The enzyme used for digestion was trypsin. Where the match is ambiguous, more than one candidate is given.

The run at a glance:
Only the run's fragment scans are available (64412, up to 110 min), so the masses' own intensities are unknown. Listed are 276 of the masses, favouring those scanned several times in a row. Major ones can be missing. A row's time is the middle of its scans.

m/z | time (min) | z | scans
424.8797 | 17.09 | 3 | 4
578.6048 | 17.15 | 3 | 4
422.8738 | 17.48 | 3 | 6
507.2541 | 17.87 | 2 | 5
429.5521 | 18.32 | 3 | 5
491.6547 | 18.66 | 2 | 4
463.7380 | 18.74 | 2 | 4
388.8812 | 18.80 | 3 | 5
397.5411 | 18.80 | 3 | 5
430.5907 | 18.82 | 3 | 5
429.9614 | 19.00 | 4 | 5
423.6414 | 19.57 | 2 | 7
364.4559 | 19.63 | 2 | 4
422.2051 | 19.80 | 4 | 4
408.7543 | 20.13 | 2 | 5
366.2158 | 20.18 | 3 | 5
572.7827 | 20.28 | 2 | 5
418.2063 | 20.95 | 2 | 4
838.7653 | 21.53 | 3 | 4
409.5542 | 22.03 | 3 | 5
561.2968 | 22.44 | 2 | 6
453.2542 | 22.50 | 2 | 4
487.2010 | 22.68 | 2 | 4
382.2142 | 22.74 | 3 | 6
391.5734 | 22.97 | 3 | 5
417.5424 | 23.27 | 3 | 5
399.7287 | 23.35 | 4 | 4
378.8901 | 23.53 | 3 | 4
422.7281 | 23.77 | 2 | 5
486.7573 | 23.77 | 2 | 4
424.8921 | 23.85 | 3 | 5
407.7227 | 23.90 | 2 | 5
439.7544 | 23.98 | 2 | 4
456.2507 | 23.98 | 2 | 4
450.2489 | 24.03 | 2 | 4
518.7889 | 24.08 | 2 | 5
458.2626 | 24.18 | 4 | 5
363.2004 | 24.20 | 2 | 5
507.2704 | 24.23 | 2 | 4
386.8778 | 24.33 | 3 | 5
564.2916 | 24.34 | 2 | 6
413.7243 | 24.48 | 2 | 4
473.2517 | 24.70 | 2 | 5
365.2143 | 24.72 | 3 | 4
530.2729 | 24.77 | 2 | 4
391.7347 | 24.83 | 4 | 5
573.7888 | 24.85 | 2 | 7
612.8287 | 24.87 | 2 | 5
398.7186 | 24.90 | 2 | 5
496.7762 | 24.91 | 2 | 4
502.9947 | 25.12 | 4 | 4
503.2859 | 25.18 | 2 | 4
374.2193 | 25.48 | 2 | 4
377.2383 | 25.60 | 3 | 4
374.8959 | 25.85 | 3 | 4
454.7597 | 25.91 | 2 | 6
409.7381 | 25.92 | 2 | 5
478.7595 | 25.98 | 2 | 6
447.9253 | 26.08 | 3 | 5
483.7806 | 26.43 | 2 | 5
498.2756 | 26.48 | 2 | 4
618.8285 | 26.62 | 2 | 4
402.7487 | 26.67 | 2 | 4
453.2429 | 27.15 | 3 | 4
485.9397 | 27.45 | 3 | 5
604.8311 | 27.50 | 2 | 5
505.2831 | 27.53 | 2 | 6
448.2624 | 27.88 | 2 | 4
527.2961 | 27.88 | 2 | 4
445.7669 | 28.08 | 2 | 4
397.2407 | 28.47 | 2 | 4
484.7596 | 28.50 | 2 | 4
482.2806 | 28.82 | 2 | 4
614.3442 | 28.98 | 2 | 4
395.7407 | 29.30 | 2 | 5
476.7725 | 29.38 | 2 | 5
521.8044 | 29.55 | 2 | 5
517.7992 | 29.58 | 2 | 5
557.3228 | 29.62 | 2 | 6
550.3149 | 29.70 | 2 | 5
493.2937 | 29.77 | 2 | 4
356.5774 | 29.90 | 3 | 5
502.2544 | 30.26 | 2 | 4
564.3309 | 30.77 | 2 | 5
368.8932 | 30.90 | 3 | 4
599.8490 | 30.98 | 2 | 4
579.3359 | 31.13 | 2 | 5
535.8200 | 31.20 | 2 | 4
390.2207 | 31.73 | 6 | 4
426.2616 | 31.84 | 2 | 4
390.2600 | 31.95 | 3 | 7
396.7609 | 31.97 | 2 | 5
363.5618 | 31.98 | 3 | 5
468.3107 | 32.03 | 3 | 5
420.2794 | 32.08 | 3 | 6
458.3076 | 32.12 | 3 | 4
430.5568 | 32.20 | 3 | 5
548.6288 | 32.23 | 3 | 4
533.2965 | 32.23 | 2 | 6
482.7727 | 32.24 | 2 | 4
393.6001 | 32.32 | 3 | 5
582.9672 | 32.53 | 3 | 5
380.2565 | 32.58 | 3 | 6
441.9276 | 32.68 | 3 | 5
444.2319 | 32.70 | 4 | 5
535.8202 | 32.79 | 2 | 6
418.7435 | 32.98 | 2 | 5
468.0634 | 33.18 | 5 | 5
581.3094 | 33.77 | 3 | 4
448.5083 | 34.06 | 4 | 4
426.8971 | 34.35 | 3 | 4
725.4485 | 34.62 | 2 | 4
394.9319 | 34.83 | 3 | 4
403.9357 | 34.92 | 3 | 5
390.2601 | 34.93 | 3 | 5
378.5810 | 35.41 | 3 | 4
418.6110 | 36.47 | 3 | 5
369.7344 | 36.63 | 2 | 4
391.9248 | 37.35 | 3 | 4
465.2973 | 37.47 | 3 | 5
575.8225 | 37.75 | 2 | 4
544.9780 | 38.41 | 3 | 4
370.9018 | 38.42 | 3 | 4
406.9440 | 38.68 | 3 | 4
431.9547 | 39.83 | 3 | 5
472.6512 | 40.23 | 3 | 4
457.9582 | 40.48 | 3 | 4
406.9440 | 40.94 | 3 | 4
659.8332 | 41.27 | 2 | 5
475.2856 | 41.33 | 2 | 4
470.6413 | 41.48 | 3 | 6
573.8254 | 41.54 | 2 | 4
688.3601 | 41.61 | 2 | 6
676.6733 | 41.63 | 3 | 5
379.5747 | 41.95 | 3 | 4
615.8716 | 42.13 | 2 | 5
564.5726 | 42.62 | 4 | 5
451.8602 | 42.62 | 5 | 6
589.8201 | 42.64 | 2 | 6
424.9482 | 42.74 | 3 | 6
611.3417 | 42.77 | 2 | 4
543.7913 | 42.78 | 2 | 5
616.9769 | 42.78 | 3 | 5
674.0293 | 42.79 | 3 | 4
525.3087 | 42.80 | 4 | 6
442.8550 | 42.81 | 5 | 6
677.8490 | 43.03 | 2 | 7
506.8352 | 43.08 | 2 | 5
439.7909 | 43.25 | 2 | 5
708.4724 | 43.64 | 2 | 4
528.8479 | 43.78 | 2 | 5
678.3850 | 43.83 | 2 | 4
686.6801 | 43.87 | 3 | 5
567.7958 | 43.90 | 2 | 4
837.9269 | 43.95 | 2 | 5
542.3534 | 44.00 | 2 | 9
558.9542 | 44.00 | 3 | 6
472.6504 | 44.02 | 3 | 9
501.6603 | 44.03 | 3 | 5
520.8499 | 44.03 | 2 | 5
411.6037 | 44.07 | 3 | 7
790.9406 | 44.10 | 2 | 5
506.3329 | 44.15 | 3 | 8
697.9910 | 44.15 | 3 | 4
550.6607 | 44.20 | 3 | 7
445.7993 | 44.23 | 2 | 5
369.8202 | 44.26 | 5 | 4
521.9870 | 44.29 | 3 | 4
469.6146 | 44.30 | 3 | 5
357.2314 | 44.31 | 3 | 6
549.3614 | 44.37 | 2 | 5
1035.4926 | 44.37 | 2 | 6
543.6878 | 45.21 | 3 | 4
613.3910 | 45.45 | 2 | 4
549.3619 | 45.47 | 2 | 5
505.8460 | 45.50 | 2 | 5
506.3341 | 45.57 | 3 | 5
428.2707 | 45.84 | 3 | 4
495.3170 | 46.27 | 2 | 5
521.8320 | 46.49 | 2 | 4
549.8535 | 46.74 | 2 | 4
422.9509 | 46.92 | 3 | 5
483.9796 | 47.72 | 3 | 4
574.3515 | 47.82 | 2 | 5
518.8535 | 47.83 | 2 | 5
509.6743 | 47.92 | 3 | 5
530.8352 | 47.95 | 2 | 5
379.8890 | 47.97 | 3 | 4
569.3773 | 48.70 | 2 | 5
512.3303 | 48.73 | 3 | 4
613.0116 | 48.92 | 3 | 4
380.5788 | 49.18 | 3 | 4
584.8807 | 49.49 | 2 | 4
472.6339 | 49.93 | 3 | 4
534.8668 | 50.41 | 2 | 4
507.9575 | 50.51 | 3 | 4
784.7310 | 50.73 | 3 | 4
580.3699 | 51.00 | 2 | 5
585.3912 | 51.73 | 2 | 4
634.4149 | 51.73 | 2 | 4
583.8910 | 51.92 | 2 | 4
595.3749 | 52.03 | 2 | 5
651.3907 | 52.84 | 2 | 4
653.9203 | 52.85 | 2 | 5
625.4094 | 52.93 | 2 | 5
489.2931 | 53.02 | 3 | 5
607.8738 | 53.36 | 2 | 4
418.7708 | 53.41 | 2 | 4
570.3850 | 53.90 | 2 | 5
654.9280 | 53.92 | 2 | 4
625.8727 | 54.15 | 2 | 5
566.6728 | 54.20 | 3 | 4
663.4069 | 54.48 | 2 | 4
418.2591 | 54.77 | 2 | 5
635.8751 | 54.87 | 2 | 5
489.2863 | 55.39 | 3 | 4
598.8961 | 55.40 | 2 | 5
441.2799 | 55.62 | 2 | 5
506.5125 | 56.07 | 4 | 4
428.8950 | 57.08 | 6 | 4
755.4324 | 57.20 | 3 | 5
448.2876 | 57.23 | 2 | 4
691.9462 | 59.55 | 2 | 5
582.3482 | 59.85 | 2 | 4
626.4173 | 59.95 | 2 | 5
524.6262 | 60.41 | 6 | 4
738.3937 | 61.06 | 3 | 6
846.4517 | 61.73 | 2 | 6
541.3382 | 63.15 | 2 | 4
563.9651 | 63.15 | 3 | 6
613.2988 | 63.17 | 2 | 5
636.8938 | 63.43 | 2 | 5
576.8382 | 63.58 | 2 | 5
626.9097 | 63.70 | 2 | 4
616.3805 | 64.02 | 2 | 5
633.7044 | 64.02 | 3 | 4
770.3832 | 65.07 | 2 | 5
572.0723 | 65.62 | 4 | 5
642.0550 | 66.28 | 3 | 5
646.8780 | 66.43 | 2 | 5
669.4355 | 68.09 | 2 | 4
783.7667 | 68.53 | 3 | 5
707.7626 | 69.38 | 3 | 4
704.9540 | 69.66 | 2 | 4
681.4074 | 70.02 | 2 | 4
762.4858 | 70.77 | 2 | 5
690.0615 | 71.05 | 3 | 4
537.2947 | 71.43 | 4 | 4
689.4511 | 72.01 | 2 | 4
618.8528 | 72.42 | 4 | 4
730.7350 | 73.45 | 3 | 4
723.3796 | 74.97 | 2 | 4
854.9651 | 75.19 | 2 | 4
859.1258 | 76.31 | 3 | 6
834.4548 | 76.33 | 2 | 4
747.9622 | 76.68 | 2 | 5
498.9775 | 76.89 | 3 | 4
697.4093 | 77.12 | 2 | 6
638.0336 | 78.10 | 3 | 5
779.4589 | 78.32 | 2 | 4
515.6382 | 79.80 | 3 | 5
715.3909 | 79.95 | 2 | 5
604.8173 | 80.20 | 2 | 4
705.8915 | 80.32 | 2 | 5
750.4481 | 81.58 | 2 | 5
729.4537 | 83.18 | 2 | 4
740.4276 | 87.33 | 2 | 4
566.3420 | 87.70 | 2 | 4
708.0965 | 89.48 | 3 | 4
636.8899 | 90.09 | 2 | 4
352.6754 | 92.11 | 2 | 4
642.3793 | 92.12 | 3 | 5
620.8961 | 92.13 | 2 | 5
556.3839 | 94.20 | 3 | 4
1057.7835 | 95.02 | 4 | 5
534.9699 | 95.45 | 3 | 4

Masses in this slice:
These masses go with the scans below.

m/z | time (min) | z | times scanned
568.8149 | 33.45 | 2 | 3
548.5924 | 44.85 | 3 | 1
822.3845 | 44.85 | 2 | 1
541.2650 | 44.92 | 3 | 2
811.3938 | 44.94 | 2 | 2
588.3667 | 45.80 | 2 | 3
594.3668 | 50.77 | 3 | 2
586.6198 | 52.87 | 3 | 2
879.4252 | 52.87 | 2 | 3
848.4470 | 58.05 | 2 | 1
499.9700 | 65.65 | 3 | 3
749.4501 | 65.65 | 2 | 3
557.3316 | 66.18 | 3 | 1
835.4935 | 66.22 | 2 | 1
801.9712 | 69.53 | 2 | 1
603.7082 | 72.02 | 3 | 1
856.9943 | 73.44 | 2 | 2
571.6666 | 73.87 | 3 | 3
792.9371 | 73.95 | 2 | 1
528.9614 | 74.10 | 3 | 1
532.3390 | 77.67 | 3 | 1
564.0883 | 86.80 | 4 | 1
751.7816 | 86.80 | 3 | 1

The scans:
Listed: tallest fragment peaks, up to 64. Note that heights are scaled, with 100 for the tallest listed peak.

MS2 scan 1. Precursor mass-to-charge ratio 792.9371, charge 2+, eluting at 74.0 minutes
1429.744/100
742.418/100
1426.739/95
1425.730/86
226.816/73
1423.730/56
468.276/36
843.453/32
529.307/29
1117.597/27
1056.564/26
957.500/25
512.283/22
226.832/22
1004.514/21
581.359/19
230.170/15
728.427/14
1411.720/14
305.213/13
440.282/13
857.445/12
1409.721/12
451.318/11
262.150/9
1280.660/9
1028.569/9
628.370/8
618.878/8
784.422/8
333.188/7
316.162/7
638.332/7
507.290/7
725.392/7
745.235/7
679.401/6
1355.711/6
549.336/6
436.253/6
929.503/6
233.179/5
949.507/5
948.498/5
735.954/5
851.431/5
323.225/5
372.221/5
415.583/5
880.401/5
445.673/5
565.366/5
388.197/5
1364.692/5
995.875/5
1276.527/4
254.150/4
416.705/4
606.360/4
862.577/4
Peptide candidates:
* (+304.21)-YLFDNVPVGTR (0.99)
Fragment ions:
- int(PVG), 254.150
- intact tag, 305.213
- y3-NH3, 316.162
- y3, 333.188
- a1, 440.282
- b1, 468.276
- y5-NH3, 512.283
- y5, 529.307
- b2, 581.359
- y6, 628.370
- y7-NH3, 725.392
- b3, 728.427
- y7, 742.418
- precursor-NH3++, 784.422
- b4, 843.453
- y8, 857.445
- a5, 929.503
- b5, 957.500
- y9, 1004.514
- a6, 1028.569
- b6, 1056.564
- y10, 1117.597

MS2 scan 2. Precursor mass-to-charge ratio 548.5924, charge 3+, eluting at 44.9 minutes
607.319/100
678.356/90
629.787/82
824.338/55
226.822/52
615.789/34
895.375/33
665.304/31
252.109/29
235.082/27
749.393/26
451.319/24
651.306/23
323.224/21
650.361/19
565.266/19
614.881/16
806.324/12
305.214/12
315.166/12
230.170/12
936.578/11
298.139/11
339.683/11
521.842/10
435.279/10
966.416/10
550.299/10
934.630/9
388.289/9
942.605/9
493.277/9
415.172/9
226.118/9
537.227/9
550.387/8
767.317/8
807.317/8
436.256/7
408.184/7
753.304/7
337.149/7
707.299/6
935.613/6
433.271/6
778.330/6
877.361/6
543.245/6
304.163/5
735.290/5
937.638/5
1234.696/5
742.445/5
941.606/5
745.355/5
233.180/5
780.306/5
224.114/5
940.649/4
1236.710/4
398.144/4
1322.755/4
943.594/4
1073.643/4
Peptide candidates: no reliable match

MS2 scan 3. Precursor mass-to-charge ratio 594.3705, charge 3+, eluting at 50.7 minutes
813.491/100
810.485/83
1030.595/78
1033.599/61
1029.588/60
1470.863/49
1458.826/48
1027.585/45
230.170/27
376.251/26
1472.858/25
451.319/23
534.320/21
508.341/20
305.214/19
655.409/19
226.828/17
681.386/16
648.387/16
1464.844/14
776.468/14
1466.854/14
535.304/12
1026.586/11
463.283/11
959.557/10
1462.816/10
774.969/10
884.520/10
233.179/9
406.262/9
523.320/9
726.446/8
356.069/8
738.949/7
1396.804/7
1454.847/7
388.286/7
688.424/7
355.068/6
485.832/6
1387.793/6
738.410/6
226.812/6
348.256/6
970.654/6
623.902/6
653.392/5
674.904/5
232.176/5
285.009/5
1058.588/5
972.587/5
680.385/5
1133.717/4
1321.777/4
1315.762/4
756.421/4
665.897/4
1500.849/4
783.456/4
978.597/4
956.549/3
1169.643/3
Peptide candidates:
* (+304.21)-TELYSK(+304.21)K(+304.21) (0.90)
Fragment ions:
- intact tag, 305.214
- b1, 406.262
- y1, 451.319
- y3++, 485.832
- b2, 535.304
- y5++, 623.902
- b3, 648.387
- b6++, 665.897
- y6++, 688.424
- y3, 970.654
- y4, 1133.717

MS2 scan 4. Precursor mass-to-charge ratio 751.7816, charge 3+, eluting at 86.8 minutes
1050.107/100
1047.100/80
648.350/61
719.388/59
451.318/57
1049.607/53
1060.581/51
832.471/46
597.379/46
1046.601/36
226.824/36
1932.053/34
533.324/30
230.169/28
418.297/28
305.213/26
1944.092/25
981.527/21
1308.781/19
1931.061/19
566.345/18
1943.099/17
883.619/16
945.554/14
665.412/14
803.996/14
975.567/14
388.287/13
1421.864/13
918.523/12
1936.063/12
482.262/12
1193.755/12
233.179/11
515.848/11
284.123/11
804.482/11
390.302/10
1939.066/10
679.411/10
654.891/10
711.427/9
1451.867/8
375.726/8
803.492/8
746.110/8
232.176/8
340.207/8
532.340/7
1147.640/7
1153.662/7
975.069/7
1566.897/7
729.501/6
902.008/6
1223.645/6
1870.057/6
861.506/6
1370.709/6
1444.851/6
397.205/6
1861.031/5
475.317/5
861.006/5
Peptide candidates:
* (+304.21)-LDDAIIDYFK(+304.21)K(+304.21) (0.99)
Fragment ions:
- intact tag, 305.213
- a1, 390.302
- b1, 418.297
- y1, 451.318
- y3++, 515.848
- b2, 533.324
- y4++, 597.379
- b3, 648.350
- y5++, 654.891
- y6++, 711.427
- b4, 719.388
- precursor-NH3+++, 746.110
- y8++, 803.492
- y8++ isotope, 803.996
- a5, 804.482
- b5, 832.471
- y9++, 861.006
- y9++ isotope, 861.506
- y2, 883.619
- b10++, 902.008
- y10++, 918.523
- b6, 945.554
- b7, 1060.581
- y4, 1193.755
- b8, 1223.645
- y5, 1308.781
- b9, 1370.709
- y6, 1421.864

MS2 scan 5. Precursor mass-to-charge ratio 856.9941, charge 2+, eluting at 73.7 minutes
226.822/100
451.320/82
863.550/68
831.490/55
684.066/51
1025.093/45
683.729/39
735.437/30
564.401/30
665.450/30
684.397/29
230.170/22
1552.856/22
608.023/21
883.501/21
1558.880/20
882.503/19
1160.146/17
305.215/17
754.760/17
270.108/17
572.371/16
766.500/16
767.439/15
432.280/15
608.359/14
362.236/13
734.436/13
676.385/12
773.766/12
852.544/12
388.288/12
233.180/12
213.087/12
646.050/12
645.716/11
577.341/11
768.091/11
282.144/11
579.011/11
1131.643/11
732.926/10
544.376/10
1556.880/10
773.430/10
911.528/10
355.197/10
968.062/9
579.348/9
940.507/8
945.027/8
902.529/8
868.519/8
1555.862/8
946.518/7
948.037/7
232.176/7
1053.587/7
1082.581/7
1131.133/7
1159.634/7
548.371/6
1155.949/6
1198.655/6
Peptide candidates:
* (+304.21)-GPLYFPPADK(+304.21) (0.98)
Fragment ions:
- intact tag, 305.215
- b1, 362.236
- y1, 451.320
- a3, 544.376
- b3, 572.371
- y9++, 676.385
- y4, 734.436
- b4, 735.437
- y5, 831.490
- b5, 882.503
- b5 isotope, 883.501

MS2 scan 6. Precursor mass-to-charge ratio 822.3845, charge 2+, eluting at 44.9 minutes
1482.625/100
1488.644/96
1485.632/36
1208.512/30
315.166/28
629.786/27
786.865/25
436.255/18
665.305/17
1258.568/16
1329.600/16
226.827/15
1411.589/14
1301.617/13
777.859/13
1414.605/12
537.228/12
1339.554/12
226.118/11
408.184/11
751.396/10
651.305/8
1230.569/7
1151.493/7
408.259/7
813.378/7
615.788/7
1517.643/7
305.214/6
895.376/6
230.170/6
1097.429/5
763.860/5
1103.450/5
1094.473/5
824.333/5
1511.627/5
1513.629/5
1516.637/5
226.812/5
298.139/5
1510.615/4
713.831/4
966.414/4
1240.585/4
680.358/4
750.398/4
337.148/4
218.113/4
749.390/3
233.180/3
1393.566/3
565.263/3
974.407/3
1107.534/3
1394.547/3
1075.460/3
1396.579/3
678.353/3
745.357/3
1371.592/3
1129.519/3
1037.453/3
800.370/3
Peptide candidates:
* (+304.21)-MGGGAAAGTEEAPQA with a sodium ion in place of a proton (+21.982 Da); the site is not settled (0.90)
Fragment ions:
- y2, 218.113
- y3-NH3, 298.139
- intact tag, 305.214
- y3, 315.166
- a1, 408.259
- b1, 436.255
- y5, 537.228
- b5, 678.353
- b6, 749.390
- precursor-H2O++, 813.378
- y8, 824.333
- y9, 895.376
- y10, 966.414
- y11, 1037.453
- y12, 1094.473
- b10, 1107.534
- y13, 1151.493
- y14, 1208.512
- a11, 1230.569
- b11, 1258.568
- a12, 1301.617
- b12, 1329.600

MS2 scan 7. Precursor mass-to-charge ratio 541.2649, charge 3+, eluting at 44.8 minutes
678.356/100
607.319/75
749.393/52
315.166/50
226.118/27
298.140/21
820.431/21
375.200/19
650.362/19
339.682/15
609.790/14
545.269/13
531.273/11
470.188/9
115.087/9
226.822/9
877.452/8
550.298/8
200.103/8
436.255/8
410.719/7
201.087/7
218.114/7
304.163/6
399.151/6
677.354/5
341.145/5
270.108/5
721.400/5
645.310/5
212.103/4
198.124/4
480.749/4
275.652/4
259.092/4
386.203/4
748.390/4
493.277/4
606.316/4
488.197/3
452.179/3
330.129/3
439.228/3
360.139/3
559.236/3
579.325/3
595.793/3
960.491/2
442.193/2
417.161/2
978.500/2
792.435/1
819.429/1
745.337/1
Compared with scan 6, the neutral mass is about 21.98 Da lighter. Shared peaks include that scan's b1, b5, b6, y2 and y3.
Peptide candidates:
* (+304.21)-MGGGAAAGTEEAPQA (0.99)
Fragment ions:
- int(PQ-CO), 198.124
- y2-H2O, 200.103
- y2-NH3, 201.087
- y2, 218.114
- int(PQ), 226.118
- int(EE), 259.092
- y3-NH3, 298.140
- y3, 315.166
- int(EEA), 330.129
- int(TEE), 360.139
- y4, 386.203
- int(GTEE), 417.161
- b1, 436.255
- b2, 493.277
- b3, 550.298
- a4, 579.325
- b4, 607.319
- a5, 650.362
- b5, 678.356
- a6, 721.400
- y7, 745.337
- b6, 749.393
- a7, 792.435
- b7, 820.431
- b8, 877.452
- b9-H2O, 960.491
- b9, 978.500

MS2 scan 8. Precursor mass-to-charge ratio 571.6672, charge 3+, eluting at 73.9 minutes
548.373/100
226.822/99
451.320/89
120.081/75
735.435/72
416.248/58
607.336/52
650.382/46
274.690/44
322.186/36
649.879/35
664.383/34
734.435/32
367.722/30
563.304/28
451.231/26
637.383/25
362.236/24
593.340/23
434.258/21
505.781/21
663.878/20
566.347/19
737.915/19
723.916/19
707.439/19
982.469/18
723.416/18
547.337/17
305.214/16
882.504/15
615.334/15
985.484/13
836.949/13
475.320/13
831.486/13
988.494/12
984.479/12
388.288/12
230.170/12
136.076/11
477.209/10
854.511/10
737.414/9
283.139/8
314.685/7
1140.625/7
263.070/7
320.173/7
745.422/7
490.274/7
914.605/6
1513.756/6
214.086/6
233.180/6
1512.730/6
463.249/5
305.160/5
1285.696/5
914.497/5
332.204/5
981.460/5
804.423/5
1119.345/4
Same neutral mass as scan 5, at another charge and at about the same time. Recurring here: scan 5's b1, b4, b5, y1, y4 and y5.
Peptide candidates:
* (+304.21)-GPLYFPPADK(+304.21) (0.98)
Fragment ions:
- F immonium, 120.081
- Y immonium, 136.076
- intact tag, 305.214
- b1, 362.236
- y4++, 367.722
- y5++, 416.248
- y1, 451.320
- y2, 566.347
- y3, 637.383
- a4, 707.439
- y4, 734.435
- b4, 735.435
- y5, 831.486
- a5, 854.511
- b5, 882.504

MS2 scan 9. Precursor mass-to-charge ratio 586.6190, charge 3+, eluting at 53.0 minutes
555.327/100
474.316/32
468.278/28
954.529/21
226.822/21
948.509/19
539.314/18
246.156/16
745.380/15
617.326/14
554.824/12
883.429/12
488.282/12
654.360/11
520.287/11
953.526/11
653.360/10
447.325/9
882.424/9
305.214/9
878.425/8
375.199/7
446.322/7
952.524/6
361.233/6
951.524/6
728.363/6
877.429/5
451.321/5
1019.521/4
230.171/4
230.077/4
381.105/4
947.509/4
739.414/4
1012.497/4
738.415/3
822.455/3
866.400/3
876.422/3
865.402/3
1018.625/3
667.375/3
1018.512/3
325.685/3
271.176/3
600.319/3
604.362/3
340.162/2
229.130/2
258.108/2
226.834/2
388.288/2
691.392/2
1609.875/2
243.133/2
Peptide candidates:
* (+304.21)-YANNDMQELEAR (0.99)
Fragment ions:
- y2-NH3, 229.130
- y2, 246.156
- intact tag, 305.214
- y3, 375.199
- b1, 468.278
- y4, 488.282
- b2, 539.314
- y5, 617.326
- b3, 653.360
- y6-NH3, 728.363
- y6, 745.380
- b5-NH3, 865.402
- b5-NH3 isotope, 866.400
- y7, 876.422
- b5, 882.424

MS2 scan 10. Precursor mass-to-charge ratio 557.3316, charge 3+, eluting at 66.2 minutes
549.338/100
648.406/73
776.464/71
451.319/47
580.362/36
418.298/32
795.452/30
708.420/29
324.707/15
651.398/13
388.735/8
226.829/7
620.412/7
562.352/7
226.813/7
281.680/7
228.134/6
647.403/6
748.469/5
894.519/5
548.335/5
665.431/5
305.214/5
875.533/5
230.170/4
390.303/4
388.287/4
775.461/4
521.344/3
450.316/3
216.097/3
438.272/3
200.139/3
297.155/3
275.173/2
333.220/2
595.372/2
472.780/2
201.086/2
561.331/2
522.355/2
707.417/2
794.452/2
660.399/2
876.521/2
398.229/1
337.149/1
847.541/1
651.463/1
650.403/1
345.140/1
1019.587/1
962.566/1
Peptide candidates:
* (+304.21)-LMVQVSGAEK(+304.21) (0.99)
Fragment ions:
- int(VQ-CO), 200.139
- int(AE), 201.086
- int(SGA), 216.097
- int(VQ), 228.134
- y2-H2O++, 281.680
- intact tag, 305.214
- int(SGAE), 345.140
- a1, 390.303
- y5++, 398.229
- b1, 418.298
- y1, 451.319
- a2, 521.344
- b2, 549.338
- y8++, 561.331
- y2-H2O, 562.352
- y2, 580.362
- a3, 620.412
- b3, 648.406
- y3, 651.398
- y4, 708.420
- a4, 748.469
- b4, 776.464
- y5, 795.452
- a5, 847.541
- b5, 875.533
- y6, 894.519
- b6, 962.566
- b7, 1019.587

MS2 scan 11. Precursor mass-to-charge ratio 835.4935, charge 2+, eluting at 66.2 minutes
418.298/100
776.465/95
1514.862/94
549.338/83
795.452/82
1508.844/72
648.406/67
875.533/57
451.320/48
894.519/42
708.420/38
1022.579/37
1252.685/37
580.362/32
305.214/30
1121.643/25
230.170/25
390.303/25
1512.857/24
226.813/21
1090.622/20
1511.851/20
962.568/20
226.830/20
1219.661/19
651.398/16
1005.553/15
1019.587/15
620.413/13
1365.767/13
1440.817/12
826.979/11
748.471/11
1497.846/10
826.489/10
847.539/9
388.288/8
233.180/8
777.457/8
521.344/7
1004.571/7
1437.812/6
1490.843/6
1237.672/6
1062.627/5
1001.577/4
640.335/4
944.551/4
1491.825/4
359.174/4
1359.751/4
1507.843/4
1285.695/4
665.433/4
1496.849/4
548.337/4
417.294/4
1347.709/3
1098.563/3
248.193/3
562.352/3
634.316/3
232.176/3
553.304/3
The same neutral mass as scan 10, at another charge and at about the same time. Shared peaks include that scan's b6, b7, y1, y2, y3, y4, y5 and y6.
Peptide candidates:
* (+304.21)-LMVQVSGAEK(+304.21) (0.99)
Fragment ions:
- intact tag, 305.214
- int(MVQ), 359.174
- a1, 390.303
- b1, 418.298
- y1, 451.320
- a2, 521.344
- b2, 549.338
- y2-H2O, 562.352
- y2, 580.362
- a3, 620.413
- b3, 648.406
- y3, 651.398
- y4, 708.420
- a4, 748.471
- b4, 776.465
- y5, 795.452
- precursor-H2O++, 826.489
- precursor-NH3++, 826.979
- a5, 847.539
- b5, 875.533
- y6, 894.519
- b6-H2O, 944.551
- b6, 962.568
- b7-H2O, 1001.577
- y7-H2O, 1004.571
- y7-NH3, 1005.553
- b7, 1019.587
- y7, 1022.579
- a8, 1062.627
- b8, 1090.622
- y8, 1121.643
- b9, 1219.661
- y9, 1252.685

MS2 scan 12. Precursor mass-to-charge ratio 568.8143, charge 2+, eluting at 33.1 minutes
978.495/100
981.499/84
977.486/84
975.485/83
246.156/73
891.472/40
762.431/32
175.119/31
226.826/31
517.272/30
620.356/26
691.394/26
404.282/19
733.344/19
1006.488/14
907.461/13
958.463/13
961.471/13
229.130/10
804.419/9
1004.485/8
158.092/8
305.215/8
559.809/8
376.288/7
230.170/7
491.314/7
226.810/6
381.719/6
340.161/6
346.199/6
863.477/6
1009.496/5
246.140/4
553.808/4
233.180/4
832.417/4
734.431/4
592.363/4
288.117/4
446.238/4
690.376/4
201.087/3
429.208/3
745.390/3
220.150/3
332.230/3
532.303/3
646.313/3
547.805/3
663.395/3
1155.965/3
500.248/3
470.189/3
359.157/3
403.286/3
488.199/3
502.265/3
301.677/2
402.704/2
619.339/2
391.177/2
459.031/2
Peptide candidates:
* (+304.21)-VSEAAEAR (0.99)
Fragment ions:
- y1-NH3, 158.092
- y1, 175.119
- y2-NH3, 229.130
- y2, 246.156
- int(SEA), 288.117
- intact tag, 305.215
- int(SEAA), 359.157
- a1, 376.288
- b1, 404.282
- y4-NH3, 429.208
- y4, 446.238
- b2, 491.314
- y5-NH3, 500.248
- y5, 517.272
- precursor-H2O++, 559.809
- a3, 592.363
- b3, 620.356
- y6, 646.313
- a4, 663.395
- b4, 691.394
- y7, 733.344
- a5, 734.431
- b5, 762.431
- a6, 863.477
- b6, 891.472

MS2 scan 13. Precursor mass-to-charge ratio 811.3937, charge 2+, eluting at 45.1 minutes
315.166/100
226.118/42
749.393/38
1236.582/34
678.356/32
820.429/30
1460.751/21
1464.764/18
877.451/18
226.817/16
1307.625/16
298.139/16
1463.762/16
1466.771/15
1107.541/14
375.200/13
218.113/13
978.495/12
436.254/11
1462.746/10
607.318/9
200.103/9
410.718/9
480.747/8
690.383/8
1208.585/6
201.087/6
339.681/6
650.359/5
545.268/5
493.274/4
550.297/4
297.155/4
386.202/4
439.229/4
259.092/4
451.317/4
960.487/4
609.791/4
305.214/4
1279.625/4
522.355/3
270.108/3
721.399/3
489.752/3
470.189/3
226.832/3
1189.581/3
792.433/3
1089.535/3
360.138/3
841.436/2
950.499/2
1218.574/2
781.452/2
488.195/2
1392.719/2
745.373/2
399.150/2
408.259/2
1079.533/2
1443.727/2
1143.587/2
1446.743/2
Same neutral mass as scan 7, in a different charge state and at about the same time. The peaks in common include that scan's b5, b6, b7, b8, b9, y2, y3 and y4.
Peptide candidates:
* (+304.21)-MGGGAAAGTEEAPQA (0.99)
Fragment ions:
- y2-H2O, 200.103
- y2-NH3, 201.087
- y2, 218.113
- int(PQ), 226.118
- int(EE), 259.092
- y3-H2O, 297.155
- y3-NH3, 298.139
- intact tag, 305.214
- y3, 315.166
- int(TEE), 360.138
- y4, 386.202
- a1, 408.259
- b1, 436.254
- b2, 493.274
- b3, 550.297
- b4, 607.318
- a5, 650.359
- b5, 678.356
- a6, 721.399
- b6, 749.393
- a7, 792.433
- b7, 820.429
- b8, 877.451
- a9, 950.499
- b9-H2O, 960.487
- b9, 978.495
- b10-H2O, 1089.535
- b10, 1107.541
- a11, 1208.585
- b11-H2O, 1218.574
- b11, 1236.582
- a12, 1279.625
- b12, 1307.625

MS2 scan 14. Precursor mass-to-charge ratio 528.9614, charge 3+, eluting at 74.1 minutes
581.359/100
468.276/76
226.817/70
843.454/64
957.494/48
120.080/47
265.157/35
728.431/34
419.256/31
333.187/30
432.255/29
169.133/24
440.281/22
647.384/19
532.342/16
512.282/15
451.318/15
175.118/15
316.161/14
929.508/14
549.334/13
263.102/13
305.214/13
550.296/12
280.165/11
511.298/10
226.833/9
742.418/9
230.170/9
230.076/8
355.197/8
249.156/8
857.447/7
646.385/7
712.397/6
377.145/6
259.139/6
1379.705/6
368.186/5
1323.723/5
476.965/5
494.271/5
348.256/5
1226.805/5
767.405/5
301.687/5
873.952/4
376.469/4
Same neutral mass as scan 1, at another charge and at about the same time. Recurring here: scan 1's b1, b2, b3, b4, b5, y3, y7 and y8.
Peptide candidates:
* (+304.21)-YLFDNVPVGTR (0.99)
Fragment ions:
- F immonium, 120.080
- y1, 175.118
- int(DN), 230.076
- y2-NH3, 259.139
- int(FD), 263.102
- y5++, 265.157
- intact tag, 305.214
- y3-NH3, 316.161
- y3, 333.187
- int(PVGT), 355.197
- int(FDN), 377.145
- y4, 432.255
- a1, 440.281
- b1, 468.276
- y5-H2O, 511.298
- y5-NH3, 512.282
- y10-H2O++, 550.296
- b2, 581.359
- b3, 728.431
- y7, 742.418
- b4, 843.454
- y8, 857.447
- a5, 929.508
- b5, 957.494

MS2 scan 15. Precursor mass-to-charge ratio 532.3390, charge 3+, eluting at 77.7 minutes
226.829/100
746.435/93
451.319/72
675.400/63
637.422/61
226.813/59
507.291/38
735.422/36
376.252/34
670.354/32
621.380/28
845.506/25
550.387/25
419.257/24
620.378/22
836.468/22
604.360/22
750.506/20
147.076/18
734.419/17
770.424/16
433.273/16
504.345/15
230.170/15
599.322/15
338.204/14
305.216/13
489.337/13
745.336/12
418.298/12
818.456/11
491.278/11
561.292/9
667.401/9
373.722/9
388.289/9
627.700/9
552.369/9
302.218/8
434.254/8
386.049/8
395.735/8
Peptide candidates:
* (+304.21)-EGLAAVISVK(+304.21) (0.99)
Fragment ions:
- intact tag, 305.216
- b1, 434.254
- y1, 451.319
- b2, 491.278
- y2, 550.387
- b3, 604.360
- y3, 637.422
- b4, 675.400
- b5, 746.435
- y4, 750.506
- b6, 845.506

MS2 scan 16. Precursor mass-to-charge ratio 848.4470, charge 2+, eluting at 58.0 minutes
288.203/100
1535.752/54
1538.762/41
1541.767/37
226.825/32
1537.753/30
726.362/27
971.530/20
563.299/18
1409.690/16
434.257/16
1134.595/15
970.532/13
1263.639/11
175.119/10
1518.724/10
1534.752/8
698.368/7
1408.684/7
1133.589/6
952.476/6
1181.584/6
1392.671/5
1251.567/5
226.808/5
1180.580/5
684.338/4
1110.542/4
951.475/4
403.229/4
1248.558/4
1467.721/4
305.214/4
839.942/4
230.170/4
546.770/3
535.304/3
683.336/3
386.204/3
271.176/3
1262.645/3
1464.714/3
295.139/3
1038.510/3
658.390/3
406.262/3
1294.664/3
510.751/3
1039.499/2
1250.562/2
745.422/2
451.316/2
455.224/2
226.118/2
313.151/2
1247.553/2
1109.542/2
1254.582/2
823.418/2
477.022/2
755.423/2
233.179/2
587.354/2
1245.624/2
Peptide candidates:
* (+304.21)-EEYPQSAAIDLR (0.99)
Fragment ions:
- y1, 175.119
- int(PQ), 226.118
- y2-NH3, 271.176
- y2, 288.203
- int(PQS-H2O), 295.139
- intact tag, 305.214
- int(PQS), 313.151
- y3-NH3, 386.204
- y3, 403.229
- a1, 406.262
- b1, 434.257
- int(PQSAA), 455.224
- a2, 535.304
- b2, 563.299
- y5, 587.354
- y6, 658.390
- a3, 698.368
- b3, 726.362
- y7, 745.422
- b4, 823.418
- precursor-NH3++, 839.942
- b5, 951.475
- y9, 970.532
- b6, 1038.510
- b7, 1109.542
- y10, 1133.589
- b8, 1180.580
- b8 isotope, 1181.584
- y11-NH3, 1245.624
- y11, 1262.645
- b10, 1408.684

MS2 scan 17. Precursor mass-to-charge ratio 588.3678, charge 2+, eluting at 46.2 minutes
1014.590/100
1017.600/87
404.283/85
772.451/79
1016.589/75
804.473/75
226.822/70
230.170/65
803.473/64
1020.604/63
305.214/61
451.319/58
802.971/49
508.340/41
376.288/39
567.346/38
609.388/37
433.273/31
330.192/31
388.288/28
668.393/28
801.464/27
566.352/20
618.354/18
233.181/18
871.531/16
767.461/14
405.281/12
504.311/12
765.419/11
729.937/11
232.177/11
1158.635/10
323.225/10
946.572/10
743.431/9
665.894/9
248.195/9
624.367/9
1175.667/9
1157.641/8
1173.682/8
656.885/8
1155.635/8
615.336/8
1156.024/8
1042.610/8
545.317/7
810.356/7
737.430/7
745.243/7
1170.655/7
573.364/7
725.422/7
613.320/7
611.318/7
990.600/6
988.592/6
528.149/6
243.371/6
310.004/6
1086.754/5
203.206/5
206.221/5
Peptide candidates:
* (+42.01)-ILGLQTGK(+304.21) (0.85)
* other (0.15)
Fragment ions:
- intact tag, 305.214
- y1, 451.319
- y2, 508.340
- b5, 567.346
- y3, 609.388
- b6, 668.393
- b7, 725.422

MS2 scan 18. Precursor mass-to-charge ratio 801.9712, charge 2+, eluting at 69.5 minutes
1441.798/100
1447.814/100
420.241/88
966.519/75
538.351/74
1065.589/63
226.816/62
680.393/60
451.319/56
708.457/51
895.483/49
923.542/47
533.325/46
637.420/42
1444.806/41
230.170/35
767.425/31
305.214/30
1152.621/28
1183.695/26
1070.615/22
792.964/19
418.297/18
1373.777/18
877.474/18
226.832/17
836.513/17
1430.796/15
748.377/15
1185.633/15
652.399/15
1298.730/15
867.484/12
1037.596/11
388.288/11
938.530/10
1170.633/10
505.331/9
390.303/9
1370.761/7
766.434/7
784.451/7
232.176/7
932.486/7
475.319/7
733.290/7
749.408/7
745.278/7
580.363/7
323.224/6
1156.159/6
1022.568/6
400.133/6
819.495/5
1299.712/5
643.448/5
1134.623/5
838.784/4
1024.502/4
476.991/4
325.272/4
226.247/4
Peptide candidates:
* (+304.21)-DLFSQAVSK(+304.21) (0.99)
Fragment ions:
- intact tag, 305.214
- b1, 420.241
- y1, 451.319
- a2, 505.331
- b2, 533.325
- y2, 538.351
- y3, 637.420
- a3, 652.399
- b3, 680.393
- y4, 708.457
- b4-H2O, 749.408
- b4, 767.425
- precursor-H2O++, 792.964
- y5-NH3, 819.495
- y5, 836.513
- a5, 867.484
- b5-H2O, 877.474
- b5, 895.483
- y6, 923.542
- a6, 938.530
- b6, 966.519
- a7, 1037.596
- b7, 1065.589
- y7, 1070.615
- b8, 1152.621
- y8, 1183.695

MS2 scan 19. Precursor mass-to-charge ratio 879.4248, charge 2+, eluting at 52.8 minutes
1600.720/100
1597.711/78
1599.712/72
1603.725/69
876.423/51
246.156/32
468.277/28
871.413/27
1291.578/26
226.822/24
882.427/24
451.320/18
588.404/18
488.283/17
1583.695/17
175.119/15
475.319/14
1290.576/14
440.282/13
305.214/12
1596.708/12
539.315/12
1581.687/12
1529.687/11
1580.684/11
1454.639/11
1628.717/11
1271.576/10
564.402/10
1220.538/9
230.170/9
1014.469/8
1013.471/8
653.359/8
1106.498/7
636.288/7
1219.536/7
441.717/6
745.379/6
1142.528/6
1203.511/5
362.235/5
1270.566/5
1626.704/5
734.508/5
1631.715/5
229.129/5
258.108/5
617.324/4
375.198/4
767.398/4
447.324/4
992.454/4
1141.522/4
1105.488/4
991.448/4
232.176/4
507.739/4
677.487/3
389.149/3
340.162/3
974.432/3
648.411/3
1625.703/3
Same neutral mass as scan 9, at another charge and at about the same time. Recurring here: scan 9's b3, b5, y2, y3, y4, y5, y6 and y7.
Peptide candidates:
* (+304.21)-YANNDMQELEAR (0.99)
Fragment ions:
- y1, 175.119
- y2-NH3, 229.129
- y2, 246.156
- intact tag, 305.214
- y3, 375.198
- int(MQE), 389.149
- a1, 440.282
- b1, 468.277
- y4, 488.283
- b2, 539.315
- y5, 617.324
- b3, 653.359
- y6, 745.379
- b4, 767.398
- y7, 876.423
- b5, 882.427
- y8-NH3, 974.432
- y8, 991.448
- y8 isotope, 992.454
- b6, 1013.471
- b6 isotope, 1014.469
- y9, 1105.488
- b7, 1141.522
- b7 isotope, 1142.528
- y10, 1219.536
- y10 isotope, 1220.538
- b8, 1270.566
- y11, 1290.576

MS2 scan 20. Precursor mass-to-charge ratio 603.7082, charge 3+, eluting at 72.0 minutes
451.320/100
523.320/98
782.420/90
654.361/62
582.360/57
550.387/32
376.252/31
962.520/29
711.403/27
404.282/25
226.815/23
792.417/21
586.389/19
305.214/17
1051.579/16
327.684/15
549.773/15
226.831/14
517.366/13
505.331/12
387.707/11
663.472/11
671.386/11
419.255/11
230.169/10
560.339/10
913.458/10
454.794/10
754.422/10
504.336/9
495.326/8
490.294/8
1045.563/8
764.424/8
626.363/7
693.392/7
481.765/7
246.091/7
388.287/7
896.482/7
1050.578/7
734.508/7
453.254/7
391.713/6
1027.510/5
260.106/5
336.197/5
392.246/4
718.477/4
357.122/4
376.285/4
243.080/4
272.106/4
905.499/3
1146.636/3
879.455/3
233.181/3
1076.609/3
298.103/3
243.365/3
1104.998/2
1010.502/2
Peptide candidates:
* (+304.21)-QTGGSGLGLAIVK(+304.21) (0.98)
Fragment ions:
- intact tag, 305.214
- y1, 451.320
- y2, 550.387
- y3, 663.472
- y4, 734.508
- a6, 764.424
- b6, 792.417
- b7, 905.499
- b8, 962.520
- b10, 1146.636
Further peaks fit a co-eluting peptide: (+304.21)-AFMQMNAEMK(+304.21) (3+, m/z 603.65): b2 523.320, y2 582.360, b3 654.361, y3 711.403, b4 782.420, y5 896.482, b5 913.458

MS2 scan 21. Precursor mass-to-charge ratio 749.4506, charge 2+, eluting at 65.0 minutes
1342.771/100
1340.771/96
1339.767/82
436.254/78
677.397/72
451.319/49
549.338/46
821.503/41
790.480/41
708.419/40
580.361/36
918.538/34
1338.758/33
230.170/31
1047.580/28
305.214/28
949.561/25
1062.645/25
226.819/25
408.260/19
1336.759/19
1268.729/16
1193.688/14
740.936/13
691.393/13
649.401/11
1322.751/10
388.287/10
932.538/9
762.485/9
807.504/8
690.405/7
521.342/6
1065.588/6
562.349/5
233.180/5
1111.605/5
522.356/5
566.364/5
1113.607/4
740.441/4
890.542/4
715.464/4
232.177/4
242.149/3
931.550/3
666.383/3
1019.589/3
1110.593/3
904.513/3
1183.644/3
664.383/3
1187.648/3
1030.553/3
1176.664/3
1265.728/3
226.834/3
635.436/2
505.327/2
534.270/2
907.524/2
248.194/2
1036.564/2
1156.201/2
Peptide candidates:
* (+304.21)-MLQLQEK(+304.21) (0.99)
Fragment ions:
- int(LQ), 242.149
- intact tag, 305.214
- a1, 408.260
- b1, 436.254
- y1, 451.319
- a2, 521.342
- b2, 549.338
- y2-H2O, 562.349
- y2, 580.361
- a3, 649.401
- b3, 677.397
- y3-H2O, 690.405
- y3-NH3, 691.393
- y3, 708.419
- precursor-H2O++, 740.441
- precursor-NH3++, 740.936
- a4, 762.485
- b4, 790.480
- y4, 821.503
- a5, 890.542
- b5, 918.538
- y5-H2O, 931.550
- y5-NH3, 932.538
- y5, 949.561
- a6, 1019.589
- b6-NH3, 1030.553
- b6, 1047.580
- y6, 1062.645

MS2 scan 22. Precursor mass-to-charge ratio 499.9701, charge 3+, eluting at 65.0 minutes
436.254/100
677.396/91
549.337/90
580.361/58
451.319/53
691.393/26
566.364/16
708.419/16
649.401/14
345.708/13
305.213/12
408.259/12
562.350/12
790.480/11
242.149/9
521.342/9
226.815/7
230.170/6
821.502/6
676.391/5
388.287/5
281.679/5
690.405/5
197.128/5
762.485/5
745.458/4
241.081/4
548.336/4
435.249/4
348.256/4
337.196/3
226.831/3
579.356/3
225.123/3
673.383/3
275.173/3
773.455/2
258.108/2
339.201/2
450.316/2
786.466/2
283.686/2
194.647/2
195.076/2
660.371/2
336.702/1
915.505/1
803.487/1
The same neutral mass as scan 21, at another charge and at about the same time. Recurring here: scan 21's b1, b2, b3, b4, y1, y2, y3 and y4.
Peptide candidates:
* (+304.21)-MLQLQEK(+304.21) (0.99)
Fragment ions:
- int(LQ), 242.149
- int(QE), 258.108
- y2-H2O++, 281.679
- intact tag, 305.213
- y3-H2O++, 345.708
- a1, 408.259
- b1, 436.254
- y1, 451.319
- a2, 521.342
- b2, 549.337
- y2-H2O, 562.350
- y2, 580.361
- a3, 649.401
- b3-NH3, 660.371
- b3, 677.396
- y3-H2O, 690.405
- y3-NH3, 691.393
- y3, 708.419
- a4, 762.485
- b4-NH3, 773.455
- b4, 790.480
- y4-H2O, 803.487
- y4, 821.502

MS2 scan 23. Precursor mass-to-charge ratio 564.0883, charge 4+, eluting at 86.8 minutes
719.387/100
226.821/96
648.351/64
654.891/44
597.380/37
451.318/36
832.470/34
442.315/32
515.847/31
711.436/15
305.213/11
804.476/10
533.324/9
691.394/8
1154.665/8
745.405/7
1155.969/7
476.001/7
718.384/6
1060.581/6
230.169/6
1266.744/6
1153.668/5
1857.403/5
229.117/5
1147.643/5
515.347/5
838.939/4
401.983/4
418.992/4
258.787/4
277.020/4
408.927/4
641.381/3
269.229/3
The same neutral mass as scan 4, at another charge and at about the same time. Shared peaks include that scan's b4, b5, b7, y1, y3++, y4++, y5++ and y6++.
Peptide candidates:
* (+304.21)-LDDAIIDYFK(+304.21)K(+304.21) (0.99)
Fragment ions:
- int(ID), 229.117
- intact tag, 305.213
- y2++, 442.315
- y1, 451.318
- y3++, 515.847
- b2, 533.324
- y4++, 597.380
- b3, 648.351
- y5++, 654.891
- a4, 691.394
- y6++, 711.436
- b4, 719.387
- a5, 804.476
- b5, 832.470
- b7, 1060.581

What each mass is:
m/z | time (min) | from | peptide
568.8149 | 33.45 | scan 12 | (+304.21)-VSEAAEAR
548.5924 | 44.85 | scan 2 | no label
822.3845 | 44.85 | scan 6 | (+304.21)-MGGGAAAGTEEAPQA and a sodium ion in place of a proton (+21.982 Da), position not fixed by the fragments
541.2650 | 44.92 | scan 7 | (+304.21)-MGGGAAAGTEEAPQA
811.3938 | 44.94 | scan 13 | (+304.21)-MGGGAAAGTEEAPQA
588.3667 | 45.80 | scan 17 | (+42.01)-ILGLQTGK(+304.21)
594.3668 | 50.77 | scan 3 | (+304.21)-TELYSK(+304.21)K(+304.21)
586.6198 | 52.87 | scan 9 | (+304.21)-YANNDMQELEAR
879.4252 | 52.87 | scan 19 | (+304.21)-YANNDMQELEAR
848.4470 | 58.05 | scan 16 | (+304.21)-EEYPQSAAIDLR
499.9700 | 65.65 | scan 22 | (+304.21)-MLQLQEK(+304.21)
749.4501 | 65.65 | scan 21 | (+304.21)-MLQLQEK(+304.21)
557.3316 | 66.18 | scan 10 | (+304.21)-LMVQVSGAEK(+304.21)
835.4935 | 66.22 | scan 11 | (+304.21)-LMVQVSGAEK(+304.21)
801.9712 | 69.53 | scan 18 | (+304.21)-DLFSQAVSK(+304.21)
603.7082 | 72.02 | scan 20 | (+304.21)-QTGGSGLGLAIVK(+304.21)
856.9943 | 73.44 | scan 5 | (+304.21)-GPLYFPPADK(+304.21)
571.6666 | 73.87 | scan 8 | (+304.21)-GPLYFPPADK(+304.21)
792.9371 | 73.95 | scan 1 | (+304.21)-YLFDNVPVGTR
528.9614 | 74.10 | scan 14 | (+304.21)-YLFDNVPVGTR
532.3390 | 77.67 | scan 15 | (+304.21)-EGLAAVISVK(+304.21)
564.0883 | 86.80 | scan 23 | (+304.21)-LDDAIIDYFK(+304.21)K(+304.21)
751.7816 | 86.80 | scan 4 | (+304.21)-LDDAIIDYFK(+304.21)K(+304.21)